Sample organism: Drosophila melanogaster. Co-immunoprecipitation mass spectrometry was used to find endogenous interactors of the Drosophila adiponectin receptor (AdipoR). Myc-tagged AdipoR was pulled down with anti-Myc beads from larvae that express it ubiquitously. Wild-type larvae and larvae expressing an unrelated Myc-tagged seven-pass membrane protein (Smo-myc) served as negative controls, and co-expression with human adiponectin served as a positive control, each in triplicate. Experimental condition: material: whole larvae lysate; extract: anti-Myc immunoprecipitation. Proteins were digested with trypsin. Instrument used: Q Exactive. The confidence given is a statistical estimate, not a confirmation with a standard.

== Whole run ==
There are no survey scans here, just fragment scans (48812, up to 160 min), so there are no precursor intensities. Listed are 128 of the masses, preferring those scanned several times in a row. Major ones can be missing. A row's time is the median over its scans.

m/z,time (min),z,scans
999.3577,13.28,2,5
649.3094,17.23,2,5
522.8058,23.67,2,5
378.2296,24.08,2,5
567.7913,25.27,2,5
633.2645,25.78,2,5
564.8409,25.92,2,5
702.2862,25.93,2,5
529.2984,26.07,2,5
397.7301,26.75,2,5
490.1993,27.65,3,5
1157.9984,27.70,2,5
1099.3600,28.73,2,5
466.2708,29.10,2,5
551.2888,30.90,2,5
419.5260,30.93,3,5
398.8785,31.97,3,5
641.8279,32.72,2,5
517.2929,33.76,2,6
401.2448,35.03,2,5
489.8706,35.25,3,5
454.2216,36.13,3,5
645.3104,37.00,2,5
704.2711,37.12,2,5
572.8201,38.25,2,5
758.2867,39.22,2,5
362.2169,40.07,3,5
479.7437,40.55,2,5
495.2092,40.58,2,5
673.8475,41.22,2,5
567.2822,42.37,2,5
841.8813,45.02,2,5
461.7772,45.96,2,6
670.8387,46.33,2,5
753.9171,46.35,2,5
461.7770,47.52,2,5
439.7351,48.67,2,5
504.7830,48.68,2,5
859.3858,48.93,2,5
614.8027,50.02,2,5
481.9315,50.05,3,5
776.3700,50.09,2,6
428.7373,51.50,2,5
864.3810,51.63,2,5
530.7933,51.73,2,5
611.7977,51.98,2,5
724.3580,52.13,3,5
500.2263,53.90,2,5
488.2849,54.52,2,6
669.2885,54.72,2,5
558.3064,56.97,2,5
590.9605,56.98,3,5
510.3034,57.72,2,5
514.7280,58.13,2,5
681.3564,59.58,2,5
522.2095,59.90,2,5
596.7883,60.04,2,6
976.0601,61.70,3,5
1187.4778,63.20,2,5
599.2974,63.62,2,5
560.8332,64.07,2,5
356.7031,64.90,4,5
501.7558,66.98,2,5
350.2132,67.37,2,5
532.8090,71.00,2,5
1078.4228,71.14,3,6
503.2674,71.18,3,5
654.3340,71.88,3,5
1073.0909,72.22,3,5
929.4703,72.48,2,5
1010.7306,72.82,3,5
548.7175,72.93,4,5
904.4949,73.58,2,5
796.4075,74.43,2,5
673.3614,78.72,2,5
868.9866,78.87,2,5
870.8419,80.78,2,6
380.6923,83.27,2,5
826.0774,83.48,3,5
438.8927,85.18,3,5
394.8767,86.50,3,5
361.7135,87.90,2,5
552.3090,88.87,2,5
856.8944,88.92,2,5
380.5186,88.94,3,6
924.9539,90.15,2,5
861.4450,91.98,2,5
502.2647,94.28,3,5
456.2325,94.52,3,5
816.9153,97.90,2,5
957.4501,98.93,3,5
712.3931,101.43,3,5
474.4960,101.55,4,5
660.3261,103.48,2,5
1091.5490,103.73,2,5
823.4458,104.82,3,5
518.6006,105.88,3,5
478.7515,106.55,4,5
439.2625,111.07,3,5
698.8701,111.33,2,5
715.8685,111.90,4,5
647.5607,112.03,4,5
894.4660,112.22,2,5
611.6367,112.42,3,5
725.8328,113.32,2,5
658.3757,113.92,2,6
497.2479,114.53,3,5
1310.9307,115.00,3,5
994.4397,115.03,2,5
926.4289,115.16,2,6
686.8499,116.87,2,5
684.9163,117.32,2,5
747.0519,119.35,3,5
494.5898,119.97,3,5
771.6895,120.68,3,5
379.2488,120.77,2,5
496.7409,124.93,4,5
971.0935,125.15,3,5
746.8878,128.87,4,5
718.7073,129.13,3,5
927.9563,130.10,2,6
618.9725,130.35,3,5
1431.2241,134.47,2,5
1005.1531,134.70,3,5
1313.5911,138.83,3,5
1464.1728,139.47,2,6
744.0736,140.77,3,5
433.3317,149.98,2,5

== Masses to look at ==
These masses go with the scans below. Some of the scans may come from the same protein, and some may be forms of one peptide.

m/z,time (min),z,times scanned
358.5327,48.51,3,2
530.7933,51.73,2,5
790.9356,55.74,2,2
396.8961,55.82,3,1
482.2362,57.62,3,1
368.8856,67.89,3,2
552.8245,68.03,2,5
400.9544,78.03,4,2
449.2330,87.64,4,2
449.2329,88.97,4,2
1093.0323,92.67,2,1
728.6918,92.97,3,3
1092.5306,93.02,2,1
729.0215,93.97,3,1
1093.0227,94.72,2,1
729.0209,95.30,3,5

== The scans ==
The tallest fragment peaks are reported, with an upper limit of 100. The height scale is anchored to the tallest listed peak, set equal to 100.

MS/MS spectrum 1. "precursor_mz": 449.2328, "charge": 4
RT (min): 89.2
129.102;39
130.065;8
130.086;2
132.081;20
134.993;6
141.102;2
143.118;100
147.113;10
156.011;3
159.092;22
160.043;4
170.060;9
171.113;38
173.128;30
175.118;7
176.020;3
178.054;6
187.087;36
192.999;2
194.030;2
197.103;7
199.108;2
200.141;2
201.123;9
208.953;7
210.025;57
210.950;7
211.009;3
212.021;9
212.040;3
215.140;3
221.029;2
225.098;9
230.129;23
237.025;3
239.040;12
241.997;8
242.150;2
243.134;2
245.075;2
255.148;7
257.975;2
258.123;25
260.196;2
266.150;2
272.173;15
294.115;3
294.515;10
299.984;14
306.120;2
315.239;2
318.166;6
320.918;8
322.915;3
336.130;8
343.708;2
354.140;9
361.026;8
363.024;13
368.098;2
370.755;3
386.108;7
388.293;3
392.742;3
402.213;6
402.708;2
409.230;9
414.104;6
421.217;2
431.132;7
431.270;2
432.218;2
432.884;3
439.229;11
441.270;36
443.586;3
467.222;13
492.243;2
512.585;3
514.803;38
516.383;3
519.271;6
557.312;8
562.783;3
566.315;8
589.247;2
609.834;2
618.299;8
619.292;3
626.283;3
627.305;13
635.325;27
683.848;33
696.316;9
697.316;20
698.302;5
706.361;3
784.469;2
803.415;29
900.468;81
Fragment annotation: 175.12: y1; 272.17: y2; 409.23: y3; 635.33: y5; 318.17: y5++; 706.36: y6; 803.42: y7; 402.21: y7++; 900.47: y8; 519.27: y9++; 562.78: y10++; 627.31: y11++; 683.85: y12++; 171.11: b2; 242.15: b3; 255.15: y2-NH3; 618.30: y5-NH3; 143.12: a2; 266.15: internal PPA; 336.13: internal ESH-H2O; 354.14: internal ESH; 467.22: internal LESH; 492.24: internal PPAPE; 159.09: imm(W)
Peptide matches:
1) AVAWLESHPPAPEHPR (prob. 99%)

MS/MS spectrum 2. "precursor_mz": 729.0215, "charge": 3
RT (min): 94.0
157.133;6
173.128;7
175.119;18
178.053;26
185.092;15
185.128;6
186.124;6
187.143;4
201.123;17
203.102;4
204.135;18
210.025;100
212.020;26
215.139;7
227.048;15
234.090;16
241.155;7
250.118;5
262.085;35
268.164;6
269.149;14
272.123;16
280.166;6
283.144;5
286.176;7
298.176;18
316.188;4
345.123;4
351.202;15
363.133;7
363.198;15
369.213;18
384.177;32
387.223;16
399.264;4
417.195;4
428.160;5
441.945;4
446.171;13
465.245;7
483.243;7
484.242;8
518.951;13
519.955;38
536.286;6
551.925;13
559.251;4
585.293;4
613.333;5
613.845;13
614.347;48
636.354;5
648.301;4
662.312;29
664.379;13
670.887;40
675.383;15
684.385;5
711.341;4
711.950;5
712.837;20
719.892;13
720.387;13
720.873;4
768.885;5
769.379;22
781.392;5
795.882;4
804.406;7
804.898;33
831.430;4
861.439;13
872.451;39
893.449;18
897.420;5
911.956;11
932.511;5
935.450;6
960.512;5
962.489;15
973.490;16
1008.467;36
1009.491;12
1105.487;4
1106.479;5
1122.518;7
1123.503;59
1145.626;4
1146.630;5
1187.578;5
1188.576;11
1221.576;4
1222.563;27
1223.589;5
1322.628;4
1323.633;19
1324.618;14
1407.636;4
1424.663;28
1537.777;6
Fragment annotation: 204.14: y2; 351.20: y3; 465.25: y4; 536.29: y5; 664.38: y6; 893.45: y8; 1008.47: y9; 1123.50: y10; 1222.56: y11; 662.31: y12++; 1424.66: y13; 712.84: y13++; 769.38: y14++; 804.90: y15++; 861.44: y16++; 911.96: y17++; 962.49: y18++; 262.09: b2; 363.13: b3; 648.30: b6; 186.12: y2-H2O; 1105.49: y10-H2O; 1106.48: y10-NH3; 1407.64: y13-NH3; 345.12: b3-H2O; 446.17: b4-H2O; 559.25: b5-H2O; 234.09: a2; 268.16: internal TLA-H2O; 286.18: internal TLA; 298.18: internal TTL-H2O; 316.19: internal TTL; 387.22: internal TTLA; 417.20: internal TTVD
Peptide matches:
1) TC[Carbamidomethyl]TTLALTTVDN[Deamidated]NDKANFGK (prob. 95%)

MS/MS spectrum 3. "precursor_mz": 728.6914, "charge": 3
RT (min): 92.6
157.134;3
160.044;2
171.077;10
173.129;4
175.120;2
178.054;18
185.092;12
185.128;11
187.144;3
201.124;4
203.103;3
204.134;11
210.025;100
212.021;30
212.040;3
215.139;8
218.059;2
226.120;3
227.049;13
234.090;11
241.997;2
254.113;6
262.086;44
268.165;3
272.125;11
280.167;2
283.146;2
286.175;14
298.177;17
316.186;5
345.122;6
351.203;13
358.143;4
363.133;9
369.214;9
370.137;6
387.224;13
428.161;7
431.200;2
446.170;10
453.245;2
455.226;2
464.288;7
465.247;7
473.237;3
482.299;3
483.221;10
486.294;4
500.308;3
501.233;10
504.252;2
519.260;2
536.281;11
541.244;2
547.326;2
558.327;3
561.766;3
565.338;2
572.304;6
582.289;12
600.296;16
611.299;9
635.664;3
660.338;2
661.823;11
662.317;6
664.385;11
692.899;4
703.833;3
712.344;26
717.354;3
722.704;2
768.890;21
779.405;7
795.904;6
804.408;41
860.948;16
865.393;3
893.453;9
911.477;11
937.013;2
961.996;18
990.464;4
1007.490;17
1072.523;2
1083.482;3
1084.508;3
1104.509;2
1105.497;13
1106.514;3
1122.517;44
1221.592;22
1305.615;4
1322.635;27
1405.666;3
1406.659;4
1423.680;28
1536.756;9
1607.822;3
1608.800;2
Against scan 2, this peptide measures about 0.99 Da lighter. The peaks in common include that scan's b2, b3, y2, y3, y4, y5, y6 and y8. Moved by the same mass, divided by the ion's charge: scan 2's y9 to 1007.49, y10 to 1122.52, y11 to 1221.59, y12++ to 661.82, y13 to 1423.68.
Fragment annotation: 204.13: y2; 351.20: y3; 465.25: y4; 536.28: y5; 664.39: y6; 779.41: y7; 893.45: y8; 1007.49: y9; 504.25: y9++; 1122.52: y10; 561.77: y10++; 1221.59: y11; 611.30: y11++; 1322.64: y12; 661.82: y12++; 1423.68: y13; 712.34: y13++; 1536.76: y14; 768.89: y14++; 1607.82: y15; 804.41: y15++; 860.95: y16++; 911.48: y17++; 962.00: y18++; 262.09: b2; 363.13: b3; 1405.67: b13; 519.26: y5-NH3; 990.46: y9-NH3; 1104.51: y10-H2O; 1105.50: y10-NH3; 1305.62: y12-NH3; 1406.66: y13-NH3; 703.83: y13-NH3++; 795.90: y15-NH3++; 345.12: b3-H2O; 446.17: b4-H2O; 234.09: a2; 157.13: internal LA-CO; 173.13: internal TV-CO; 185.09: internal TT-H2O; 185.13: internal LA; 187.14: internal TL-CO; 201.12: internal TV; 203.10: internal TT; 215.14: internal TL; 268.17: internal TLA-H2O; 286.18: internal TLA; 298.18: internal TTL-H2O; 316.19: internal TTL; 387.22: internal TTLA
Peptide matches:
1) TC[Carbamidomethyl]TTLALTTVDNNDKANFGK (prob. 99%)

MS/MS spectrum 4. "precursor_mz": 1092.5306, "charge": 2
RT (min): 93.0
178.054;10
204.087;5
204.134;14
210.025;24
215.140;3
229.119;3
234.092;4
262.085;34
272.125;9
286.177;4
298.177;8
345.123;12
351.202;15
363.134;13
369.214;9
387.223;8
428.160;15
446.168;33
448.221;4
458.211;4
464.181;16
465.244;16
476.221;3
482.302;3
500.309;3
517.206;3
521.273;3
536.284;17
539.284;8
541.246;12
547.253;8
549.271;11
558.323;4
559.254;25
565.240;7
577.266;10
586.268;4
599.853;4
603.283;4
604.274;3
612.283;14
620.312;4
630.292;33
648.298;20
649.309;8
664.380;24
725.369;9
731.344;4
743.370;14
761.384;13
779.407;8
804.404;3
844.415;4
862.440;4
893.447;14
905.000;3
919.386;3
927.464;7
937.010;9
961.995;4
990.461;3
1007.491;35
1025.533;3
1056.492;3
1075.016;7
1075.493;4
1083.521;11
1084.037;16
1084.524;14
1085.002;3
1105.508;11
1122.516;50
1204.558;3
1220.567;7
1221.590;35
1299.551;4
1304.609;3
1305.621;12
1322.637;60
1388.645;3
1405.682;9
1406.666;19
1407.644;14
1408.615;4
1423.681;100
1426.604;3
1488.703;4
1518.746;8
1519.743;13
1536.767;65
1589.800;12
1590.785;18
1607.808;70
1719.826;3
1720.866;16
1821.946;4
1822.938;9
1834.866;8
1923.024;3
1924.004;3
The same neutral mass as scan 3, in a different charge state and at about the same time. Shared peaks include that scan's y10, y11, y12, y13, y14, y15, y15++ and y18++.
Fragment annotation: 204.13: y2; 351.20: y3; 465.24: y4; 536.28: y5; 664.38: y6; 779.41: y7; 893.45: y8; 1007.49: y9; 1122.52: y10; 1221.59: y11; 1322.64: y12; 1423.68: y13; 1536.77: y14; 1607.81: y15; 804.40: y15++; 1720.87: y16; 1821.95: y17; 962.00: y18++; 262.09: b2; 363.13: b3; 464.18: b4; 577.27: b5; 648.30: b6; 761.38: b7; 862.44: b8; 1405.68: b13; 1719.83: b16; 448.22: y4-NH3; 990.46: y9-NH3; 1204.56: y11-NH3; 1304.61: y12-H2O; 1305.62: y12-NH3; 1406.67: y13-NH3; 1518.75: y14-H2O; 1519.74: y14-NH3; 1589.80: y15-H2O; 1590.79: y15-NH3; 345.12: b3-H2O; 446.17: b4-H2O; 559.25: b5-H2O; 630.29: b6-H2O; 743.37: b7-H2O; 844.42: b8-H2O; 1388.65: b13-NH3; 234.09: a2; 549.27: a5; 620.31: a6; 1083.52: precursor-H2O++; 215.14: internal TL; 286.18: internal TLA; 387.22: internal TTLA; 476.22: internal C[Carbamidomethyl]TTL; 1822.94: y17 M+1
Peptide matches:
1) TC[Carbamidomethyl]TTLALTTVDNNDKANFGK (prob. 99%)

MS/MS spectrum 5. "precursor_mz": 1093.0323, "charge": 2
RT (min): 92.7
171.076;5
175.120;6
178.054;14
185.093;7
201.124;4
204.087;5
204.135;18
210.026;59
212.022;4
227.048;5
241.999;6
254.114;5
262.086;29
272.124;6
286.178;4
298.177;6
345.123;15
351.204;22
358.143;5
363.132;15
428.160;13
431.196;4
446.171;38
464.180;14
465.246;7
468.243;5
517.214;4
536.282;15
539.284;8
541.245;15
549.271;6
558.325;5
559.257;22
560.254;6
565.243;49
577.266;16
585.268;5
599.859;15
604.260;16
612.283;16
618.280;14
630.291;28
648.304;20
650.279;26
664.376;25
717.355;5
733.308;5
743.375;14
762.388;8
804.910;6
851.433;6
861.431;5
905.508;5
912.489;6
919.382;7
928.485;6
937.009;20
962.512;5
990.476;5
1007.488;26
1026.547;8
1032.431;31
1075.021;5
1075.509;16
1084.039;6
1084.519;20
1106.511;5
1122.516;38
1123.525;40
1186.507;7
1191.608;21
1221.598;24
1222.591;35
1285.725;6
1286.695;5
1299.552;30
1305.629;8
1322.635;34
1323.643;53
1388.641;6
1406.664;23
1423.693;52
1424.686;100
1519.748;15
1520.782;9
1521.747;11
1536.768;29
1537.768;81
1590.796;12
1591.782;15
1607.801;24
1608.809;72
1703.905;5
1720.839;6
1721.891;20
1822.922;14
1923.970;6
Fragment annotation: 204.14: y2; 351.20: y3; 465.25: y4; 536.28: y5; 664.38: y6; 1007.49: y9; 1122.52: y10; 1221.60: y11; 1322.64: y12; 1423.69: y13; 1536.77: y14; 1607.80: y15; 262.09: b2; 363.13: b3; 464.18: b4; 577.27: b5; 648.30: b6; 762.39: y7-NH3; 990.48: y9-NH3; 1406.66: y13-NH3; 1519.75: y14-NH3; 1590.80: y15-NH3; 345.12: b3-H2O; 446.17: b4-H2O; 559.26: b5-H2O; 630.29: b6-H2O; 743.38: b7-H2O; 1388.64: b13-NH3; 549.27: a5; 286.18: internal TLA; 1123.53: y10 M+1; 1222.59: y11 M+1; 1323.64: y12 M+1; 1424.69: y13 M+1; 1537.77: y14 M+1; 1608.81: y15 M+1
Peptide matches:
1) TC[Carbamidomethyl]TTLALTTVDNNDKANFGK via the M+1 peak (prob. 75%)

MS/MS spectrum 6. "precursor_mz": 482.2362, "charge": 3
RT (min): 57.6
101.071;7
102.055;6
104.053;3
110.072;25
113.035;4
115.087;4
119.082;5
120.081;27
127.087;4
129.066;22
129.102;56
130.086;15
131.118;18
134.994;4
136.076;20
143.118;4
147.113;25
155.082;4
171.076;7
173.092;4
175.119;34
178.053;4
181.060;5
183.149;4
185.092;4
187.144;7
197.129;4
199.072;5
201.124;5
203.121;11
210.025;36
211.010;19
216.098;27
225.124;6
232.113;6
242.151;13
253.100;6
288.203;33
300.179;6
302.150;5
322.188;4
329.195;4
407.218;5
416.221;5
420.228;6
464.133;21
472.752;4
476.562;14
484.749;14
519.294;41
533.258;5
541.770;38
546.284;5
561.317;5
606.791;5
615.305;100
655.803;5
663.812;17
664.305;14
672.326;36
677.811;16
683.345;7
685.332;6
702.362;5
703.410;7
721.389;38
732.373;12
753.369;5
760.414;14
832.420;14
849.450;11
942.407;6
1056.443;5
Fragment annotation: 175.12: y1; 288.20: y2; 546.28: y4; 683.35: y5; 420.23: y6++; 484.75: y7++; 541.77: y8++; 615.31: y9++; 672.33: y10++; 216.10: b2; 533.26: y8-NH3++; 606.79: y9-NH3++; 663.81: y10-NH3++; 199.07: b2-NH3; 476.56: precursor-NH3+++; 102.06: imm(E); 110.07: imm(H); 120.08: imm(F)
Peptide matches:
1) TNFNERHEEIR (prob. 99%)

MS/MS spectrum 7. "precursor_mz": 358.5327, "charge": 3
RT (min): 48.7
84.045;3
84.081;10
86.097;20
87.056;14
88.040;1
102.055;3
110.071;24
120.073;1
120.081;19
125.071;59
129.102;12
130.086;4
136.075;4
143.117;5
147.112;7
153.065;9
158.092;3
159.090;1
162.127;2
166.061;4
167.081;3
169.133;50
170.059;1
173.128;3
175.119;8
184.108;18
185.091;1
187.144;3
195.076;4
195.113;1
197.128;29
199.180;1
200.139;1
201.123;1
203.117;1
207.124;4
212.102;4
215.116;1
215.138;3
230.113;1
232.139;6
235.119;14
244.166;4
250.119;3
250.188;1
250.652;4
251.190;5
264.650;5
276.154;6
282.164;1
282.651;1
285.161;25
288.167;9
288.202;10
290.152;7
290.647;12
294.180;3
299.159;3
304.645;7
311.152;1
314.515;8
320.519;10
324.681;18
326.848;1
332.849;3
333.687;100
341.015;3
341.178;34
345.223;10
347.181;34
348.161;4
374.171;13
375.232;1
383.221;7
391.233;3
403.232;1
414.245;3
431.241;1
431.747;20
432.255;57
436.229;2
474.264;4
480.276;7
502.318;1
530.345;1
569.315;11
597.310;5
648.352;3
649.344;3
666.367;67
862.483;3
Fragment annotation: 175.12: y1; 232.14: y2; 345.22: y3; 432.26: y4; 569.32: y5; 285.16: y5++; 666.37: y6; 333.69: y6++; 383.22: y7++; 862.48: y8; 431.75: y8++; 288.17: y8+++; 480.28: y9++; 320.52: y9+++; 212.10: b2; 158.09: y1-NH3; 215.12: y2-NH3; 414.25: y4-H2O; 276.15: y5-H2O++; 648.35: y6-H2O; 649.34: y6-NH3; 324.68: y6-H2O++; 195.08: b2-NH3; 87.06: a1; 184.11: a2; 169.13: internal PV-CO; 173.13: internal SL-CO; 195.11: internal PP; 197.13: internal PV; 201.12: internal SL; 207.12: internal PH-CO; 235.12: internal PH; 294.18: internal PPV; 391.23: internal PPVP; 431.24: internal PVPH; 86.10: imm(L/I); 110.07: imm(H)
Peptide matches:
1) NPPVPHSLGR (prob. 99%)

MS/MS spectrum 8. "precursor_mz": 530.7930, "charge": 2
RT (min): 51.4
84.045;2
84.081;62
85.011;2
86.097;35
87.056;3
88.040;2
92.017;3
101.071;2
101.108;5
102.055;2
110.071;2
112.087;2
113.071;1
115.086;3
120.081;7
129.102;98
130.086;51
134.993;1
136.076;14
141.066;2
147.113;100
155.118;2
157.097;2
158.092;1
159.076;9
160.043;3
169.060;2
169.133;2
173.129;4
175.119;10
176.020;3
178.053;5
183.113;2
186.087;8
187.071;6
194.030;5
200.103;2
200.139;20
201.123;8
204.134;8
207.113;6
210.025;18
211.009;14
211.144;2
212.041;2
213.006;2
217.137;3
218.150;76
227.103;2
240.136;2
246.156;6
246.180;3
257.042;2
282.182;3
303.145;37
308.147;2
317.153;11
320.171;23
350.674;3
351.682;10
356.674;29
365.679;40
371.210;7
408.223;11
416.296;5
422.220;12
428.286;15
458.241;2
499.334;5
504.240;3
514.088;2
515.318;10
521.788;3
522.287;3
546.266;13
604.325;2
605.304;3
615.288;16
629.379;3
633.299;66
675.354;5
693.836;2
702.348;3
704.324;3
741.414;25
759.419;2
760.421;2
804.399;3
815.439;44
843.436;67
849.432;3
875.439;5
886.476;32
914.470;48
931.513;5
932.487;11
Fragment annotation: 147.11: y1; 218.15: y2; 428.29: y4; 515.32: y5; 741.41: y7; 371.21: y7++; 320.17: b2; 546.27: b4; 633.30: b5; 317.15: b5++; 365.68: b6++; 843.44: b7; 422.22: b7++; 914.47: b8; 129.10: y1-H2O; 130.09: y1-NH3; 200.14: y2-H2O; 201.12: y2-NH3; 303.15: b2-NH3; 615.29: b5-H2O; 308.15: b5-H2O++; 356.67: b6-H2O++; 605.30: a5; 815.44: a7; 886.48: a8; 521.79: precursor-H2O++; 211.14: internal PL; 227.10: internal PE; 282.18: internal PLA; 84.05: imm(E-H2O); 84.08: imm(K-NH3); 86.10: imm(L/I); 101.11: imm(K); 102.06: imm(E); 112.09: imm(R-NH3); 136.08: imm(Y); 522.29: precursor-H2O++ M+1
Peptide matches:
1) YRPESPLAK (prob. 99%)

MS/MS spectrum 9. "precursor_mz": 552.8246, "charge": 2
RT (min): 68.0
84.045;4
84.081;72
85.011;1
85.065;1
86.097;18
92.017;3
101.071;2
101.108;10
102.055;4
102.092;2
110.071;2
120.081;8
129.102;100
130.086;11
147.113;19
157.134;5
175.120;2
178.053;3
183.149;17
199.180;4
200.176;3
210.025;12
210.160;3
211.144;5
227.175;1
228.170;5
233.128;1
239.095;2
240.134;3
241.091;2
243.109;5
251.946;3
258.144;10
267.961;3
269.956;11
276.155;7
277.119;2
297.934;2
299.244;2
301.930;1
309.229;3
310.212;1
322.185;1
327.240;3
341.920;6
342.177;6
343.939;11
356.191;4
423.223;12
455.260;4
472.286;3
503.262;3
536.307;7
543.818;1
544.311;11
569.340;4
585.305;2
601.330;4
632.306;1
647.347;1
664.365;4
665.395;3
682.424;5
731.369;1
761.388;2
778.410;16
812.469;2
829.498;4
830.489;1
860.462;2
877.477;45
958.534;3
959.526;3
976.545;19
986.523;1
Fragment annotation: 147.11: y1; 276.16: y2; 423.22: y3; 536.31: y4; 664.37: y5; 778.41: y6; 877.48: y7; 976.55: y8; 228.17: b2; 327.24: b3; 569.34: b5; 682.42: b6; 829.50: b7; 958.53: b8; 129.10: y1-H2O; 130.09: y1-NH3; 258.14: y2-H2O; 761.39: y6-NH3; 959.53: y8-NH3; 210.16: b2-H2O; 211.14: b2-NH3; 309.23: b3-H2O; 310.21: b3-NH3; 665.40: b6-NH3; 812.47: b7-NH3; 101.11: a1; 200.18: a2; 299.24: a3; 543.82: precursor-H2O++; 544.31: precursor-NH3++; 243.11: internal NQ; 277.12: internal FE; 342.18: internal VNQ; 356.19: internal NQL; 455.26: internal VNQL; 503.26: internal NQLF; 84.05: imm(E-H2O); 84.08: imm(K-NH3); 86.10: imm(L/I); 101.07: imm(Q); 102.06: imm(E); 120.08: imm(F)
Peptide matches:
1) KVVNQLFEK (prob. 99%)

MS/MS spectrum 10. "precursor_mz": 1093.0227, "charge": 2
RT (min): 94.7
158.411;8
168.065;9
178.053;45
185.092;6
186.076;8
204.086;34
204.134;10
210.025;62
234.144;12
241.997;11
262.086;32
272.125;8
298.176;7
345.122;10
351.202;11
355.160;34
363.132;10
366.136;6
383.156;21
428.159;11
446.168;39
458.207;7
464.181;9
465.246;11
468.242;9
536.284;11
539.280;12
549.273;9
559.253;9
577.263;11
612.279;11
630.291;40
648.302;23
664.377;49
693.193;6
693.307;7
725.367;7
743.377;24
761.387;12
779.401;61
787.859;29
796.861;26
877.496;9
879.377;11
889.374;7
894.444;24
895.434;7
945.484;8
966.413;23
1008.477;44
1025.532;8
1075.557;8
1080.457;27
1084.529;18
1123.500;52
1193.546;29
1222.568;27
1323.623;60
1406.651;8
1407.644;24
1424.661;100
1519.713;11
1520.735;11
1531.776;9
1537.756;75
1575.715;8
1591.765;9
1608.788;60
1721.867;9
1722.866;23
The same neutral mass as scan 2, in a different charge state. A modification may sit on another residue here, which would move the fragments between the two sites. Recurring here: that scan's y3, y4, y5, y6, y9, y10, y11 and y13.
Fragment annotation: 204.13: y2; 351.20: y3; 465.25: y4; 536.28: y5; 664.38: y6; 779.40: y7; 894.44: y8; 1008.48: y9; 1123.50: y10; 1222.57: y11; 1323.62: y12; 1424.66: y13; 1537.76: y14; 1608.79: y15; 1721.87: y16; 262.09: b2; 363.13: b3; 464.18: b4; 577.26: b5; 648.30: b6; 761.39: b7; 1406.65: b13; 1407.64: y13-NH3; 1520.74: y14-NH3; 1591.77: y15-NH3; 345.12: b3-H2O; 446.17: b4-H2O; 559.25: b5-H2O; 630.29: b6-H2O; 743.38: b7-H2O; 549.27: a5
Peptide matches:
1) TC[Carbamidomethyl]TTLALTTVDNN[Deamidated]DKANFGK (prob. 98%)

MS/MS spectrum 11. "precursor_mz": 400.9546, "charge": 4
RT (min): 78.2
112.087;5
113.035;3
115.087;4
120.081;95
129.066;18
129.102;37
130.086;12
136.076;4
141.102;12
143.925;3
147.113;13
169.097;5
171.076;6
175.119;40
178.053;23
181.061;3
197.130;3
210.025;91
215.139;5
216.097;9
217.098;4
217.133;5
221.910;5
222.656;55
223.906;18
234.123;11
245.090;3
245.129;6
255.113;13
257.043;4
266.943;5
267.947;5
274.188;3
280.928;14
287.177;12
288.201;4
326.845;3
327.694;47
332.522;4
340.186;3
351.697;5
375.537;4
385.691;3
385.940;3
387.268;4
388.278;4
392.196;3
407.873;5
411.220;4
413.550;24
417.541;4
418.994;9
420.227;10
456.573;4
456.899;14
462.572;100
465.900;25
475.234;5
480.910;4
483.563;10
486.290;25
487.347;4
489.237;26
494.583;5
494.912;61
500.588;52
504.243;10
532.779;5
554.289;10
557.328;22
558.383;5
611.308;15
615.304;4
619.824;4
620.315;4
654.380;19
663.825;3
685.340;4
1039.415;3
Compared with scan 6, this peptide measures about 156.10 Da heavier. The peaks in common include scan 6's b2 and y1. Moved by the same mass, divided by the ion's charge: scan 6's y8++ to 619.82 (y9++ here).
Fragment annotation: 175.12: y1; 222.66: y3++; 287.18: y4++; 351.70: y5++; 420.23: y6++; 332.52: y7+++; 375.54: y8+++; 619.82: y9++; 413.55: y9+++; 462.57: y10+++; 500.59: y11+++; 216.10: b2; 411.22: y6-H2O++; 554.29: y8-NH3++; 611.31: y9-NH3++; 112.09: imm(R-NH3); 120.08: imm(F)
Peptide matches:
1) TNFNERHEEIRR (prob. 99%)

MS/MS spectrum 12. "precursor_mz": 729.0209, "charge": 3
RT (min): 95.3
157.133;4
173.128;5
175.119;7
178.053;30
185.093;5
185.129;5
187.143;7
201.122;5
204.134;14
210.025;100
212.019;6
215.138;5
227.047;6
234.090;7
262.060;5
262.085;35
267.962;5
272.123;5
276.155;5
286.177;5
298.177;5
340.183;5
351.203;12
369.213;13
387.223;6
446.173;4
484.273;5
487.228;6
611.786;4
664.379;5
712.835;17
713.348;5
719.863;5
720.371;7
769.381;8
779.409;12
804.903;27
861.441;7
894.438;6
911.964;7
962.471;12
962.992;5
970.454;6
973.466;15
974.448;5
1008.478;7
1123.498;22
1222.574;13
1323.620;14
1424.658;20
Same precursor as scan 2. A modification may sit on another residue here, which would move the fragments between the two sites. Shared peaks include that scan's y11, y13, y13++, y14++, y15++, y16++, y17++ and y18++.
Fragment annotation: 204.13: y2; 351.20: y3; 664.38: y6; 779.41: y7; 894.44: y8; 1008.48: y9; 1123.50: y10; 1222.57: y11; 611.79: y11++; 1323.62: y12; 1424.66: y13; 712.84: y13++; 769.38: y14++; 804.90: y15++; 861.44: y16++; 911.96: y17++; 962.47: y18++; 262.09: b2; 446.17: b4-H2O; 234.09: a2; 157.13: internal LA-CO; 173.13: internal TV-CO; 185.13: internal LA; 187.14: internal TL-CO; 201.12: internal TV; 215.14: internal TL; 286.18: internal TLA; 387.22: internal TTLA
Peptide matches:
1) TC[Carbamidomethyl]TTLALTTVDNN[Deamidated]DKANFGK (prob. 90%)
2) TC[Carbamidomethyl]TTLALTTVDN[Deamidated]NDKANFGK (prob. 5%)
Localization is not certain.

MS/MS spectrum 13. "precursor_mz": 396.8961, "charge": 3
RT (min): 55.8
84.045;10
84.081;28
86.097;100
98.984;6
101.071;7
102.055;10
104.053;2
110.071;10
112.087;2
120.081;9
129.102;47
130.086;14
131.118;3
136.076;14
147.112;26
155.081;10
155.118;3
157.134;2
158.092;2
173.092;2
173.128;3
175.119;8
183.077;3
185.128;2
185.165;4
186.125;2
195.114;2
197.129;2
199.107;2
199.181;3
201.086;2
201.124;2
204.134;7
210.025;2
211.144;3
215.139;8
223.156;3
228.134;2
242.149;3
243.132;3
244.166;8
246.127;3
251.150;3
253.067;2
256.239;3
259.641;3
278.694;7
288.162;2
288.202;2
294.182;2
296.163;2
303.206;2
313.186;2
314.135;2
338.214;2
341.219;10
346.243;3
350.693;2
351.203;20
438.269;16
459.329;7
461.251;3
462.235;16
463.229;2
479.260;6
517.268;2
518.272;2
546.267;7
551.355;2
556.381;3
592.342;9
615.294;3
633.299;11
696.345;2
Against scan 8, the neutral mass is about 128.10 Da heavier. Recurring here: scan 8's b4, b5 and y1. Moved by the same mass: scan 8's y2 to 346.24 (y3 here), y4 to 556.38 (y5 here).
Fragment annotation: 147.11: y1; 346.24: y3; 459.33: y4; 556.38: y5; 278.69: y5++; 546.27: b4; 633.30: b5; 129.10: y1-H2O; 130.09: y1-NH3; 518.27: a4; 314.14: internal PES; 84.05: imm(E-H2O); 84.08: imm(K-NH3); 86.10: imm(L/I); 102.06: imm(E); 112.09: imm(R-NH3); 136.08: imm(Y)
Peptide matches:
1) YRPESPLAKK (prob. 80%)

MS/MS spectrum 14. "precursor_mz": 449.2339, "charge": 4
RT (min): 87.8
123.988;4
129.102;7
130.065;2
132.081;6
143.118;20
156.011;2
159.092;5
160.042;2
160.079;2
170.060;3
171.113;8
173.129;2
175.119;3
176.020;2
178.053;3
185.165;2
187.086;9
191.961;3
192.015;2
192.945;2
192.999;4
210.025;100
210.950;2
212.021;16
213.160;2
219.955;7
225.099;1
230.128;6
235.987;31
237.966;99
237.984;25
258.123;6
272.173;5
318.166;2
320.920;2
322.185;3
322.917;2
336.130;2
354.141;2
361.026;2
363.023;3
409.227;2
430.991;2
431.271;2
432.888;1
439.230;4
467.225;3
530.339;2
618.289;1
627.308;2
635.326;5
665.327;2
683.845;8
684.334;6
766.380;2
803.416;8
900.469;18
The same precursor as scan 1. The peaks in common include that scan's y2, y3, y5, y5++, y7, y8, y11++ and y12++.
Fragment annotation: 175.12: y1; 272.17: y2; 409.23: y3; 635.33: y5; 318.17: y5++; 803.42: y7; 900.47: y8; 627.31: y11++; 683.85: y12++; 171.11: b2; 684.33: b13-H2O++; 143.12: a2; 159.09: imm(W)
Peptide matches:
1) AVAWLESHPPAPEHPR (prob. 99%)

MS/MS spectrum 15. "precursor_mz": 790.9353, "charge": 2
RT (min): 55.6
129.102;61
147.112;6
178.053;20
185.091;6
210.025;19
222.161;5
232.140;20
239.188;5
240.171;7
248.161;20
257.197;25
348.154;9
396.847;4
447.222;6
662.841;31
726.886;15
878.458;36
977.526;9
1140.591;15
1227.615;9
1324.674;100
Fragment annotation: 147.11: y1; 248.16: y2; 878.46: y9; 977.53: y10; 1140.59: y11; 1227.62: y12; 1324.67: y13; 662.84: y13++; 726.89: y14++; 257.20: b2; 129.10: y1-H2O; 239.19: b2-H2O; 240.17: b2-NH3; 185.09: internal PS; 348.15: internal PSY; 447.22: internal PSYV
Peptide matches:
1) KKPSYVSAGTNTVTK (prob. 99%)

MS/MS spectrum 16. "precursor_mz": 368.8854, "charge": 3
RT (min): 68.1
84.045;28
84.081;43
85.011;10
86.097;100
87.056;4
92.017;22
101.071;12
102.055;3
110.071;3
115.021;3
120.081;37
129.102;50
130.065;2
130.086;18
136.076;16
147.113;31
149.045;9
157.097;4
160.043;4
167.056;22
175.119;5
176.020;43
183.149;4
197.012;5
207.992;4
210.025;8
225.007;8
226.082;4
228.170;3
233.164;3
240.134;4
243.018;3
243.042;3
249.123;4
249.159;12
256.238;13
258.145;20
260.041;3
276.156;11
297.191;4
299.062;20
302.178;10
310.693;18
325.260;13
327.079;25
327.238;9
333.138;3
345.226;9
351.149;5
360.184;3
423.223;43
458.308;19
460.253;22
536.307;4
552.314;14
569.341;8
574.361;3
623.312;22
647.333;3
Same neutral mass as scan 9, at another charge and at about the same time. Recurring here: scan 9's b2, b3, b5, y1, y2, y3 and y4.
Fragment annotation: 147.11: y1; 276.16: y2; 423.22: y3; 536.31: y4; 228.17: b2; 327.24: b3; 569.34: b5; 129.10: y1-H2O; 130.09: y1-NH3; 258.15: y2-H2O; 647.33: y5-NH3; 552.31: b5-NH3; 84.05: imm(E-H2O); 84.08: imm(K-NH3); 86.10: imm(L/I); 87.06: imm(N); 101.07: imm(Q); 102.06: imm(E); 120.08: imm(F)
Peptide matches:
1) KVVNQLFEK (prob. 99%)

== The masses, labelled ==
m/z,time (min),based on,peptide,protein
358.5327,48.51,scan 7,NPPVPHSLGR,Lcp1
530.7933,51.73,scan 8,YRPESPLAK,RpL7A
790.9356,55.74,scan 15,KKPSYVSAGTNTVTK,RpL7A
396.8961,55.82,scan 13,YRPESPLAKK (uncertain),"RpL7A, if the peptide is right"
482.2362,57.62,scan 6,TNFNERHEEIR,RpL7A
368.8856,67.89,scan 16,KVVNQLFEK,RpL7A
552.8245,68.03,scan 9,KVVNQLFEK,RpL7A
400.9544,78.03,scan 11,TNFNERHEEIRR,RpL7A
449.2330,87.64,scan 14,AVAWLESHPPAPEHPR,Lcp1 (or a close relative)
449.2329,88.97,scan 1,AVAWLESHPPAPEHPR,Lcp1 (or a close relative)
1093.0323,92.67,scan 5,TC[Carbamidomethyl]TTLALTTVDNNDKANFGK via the M+1 peak (uncertain),"RpL7A, if the peptide is right"
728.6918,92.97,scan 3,TC[Carbamidomethyl]TTLALTTVDNNDKANFGK,RpL7A
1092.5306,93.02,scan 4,TC[Carbamidomethyl]TTLALTTVDNNDKANFGK,RpL7A
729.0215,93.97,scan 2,TC[Carbamidomethyl]TTLALTTVDN[Deamidated]NDKANFGK,RpL7A
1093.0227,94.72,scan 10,TC[Carbamidomethyl]TTLALTTVDNN[Deamidated]DKANFGK,RpL7A
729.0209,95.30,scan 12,TC[Carbamidomethyl]TTLALTTVDNN[Deamidated]DKANFGK (site uncertain),RpL7A

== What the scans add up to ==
- Scans 1, 7 and 14: 2 peptides of Larval cuticle protein 1 (Lcp1, P02839). These scans cover residues 17-26 and 113-128 of its 130 residues. 1 of the peptides could also come from a close relative.
- Scans 2, 3, 4, 6, 8, 9, 10, 11, 12, 15 and 16: 6 peptides of Large ribosomal subunit protein eL8 (RpL7A, P46223). These scans cover residues 31-39, 107-115, 136-150, 203-222 and 229-240 of its 271 residues. Scans 5 and 13 may belong here too.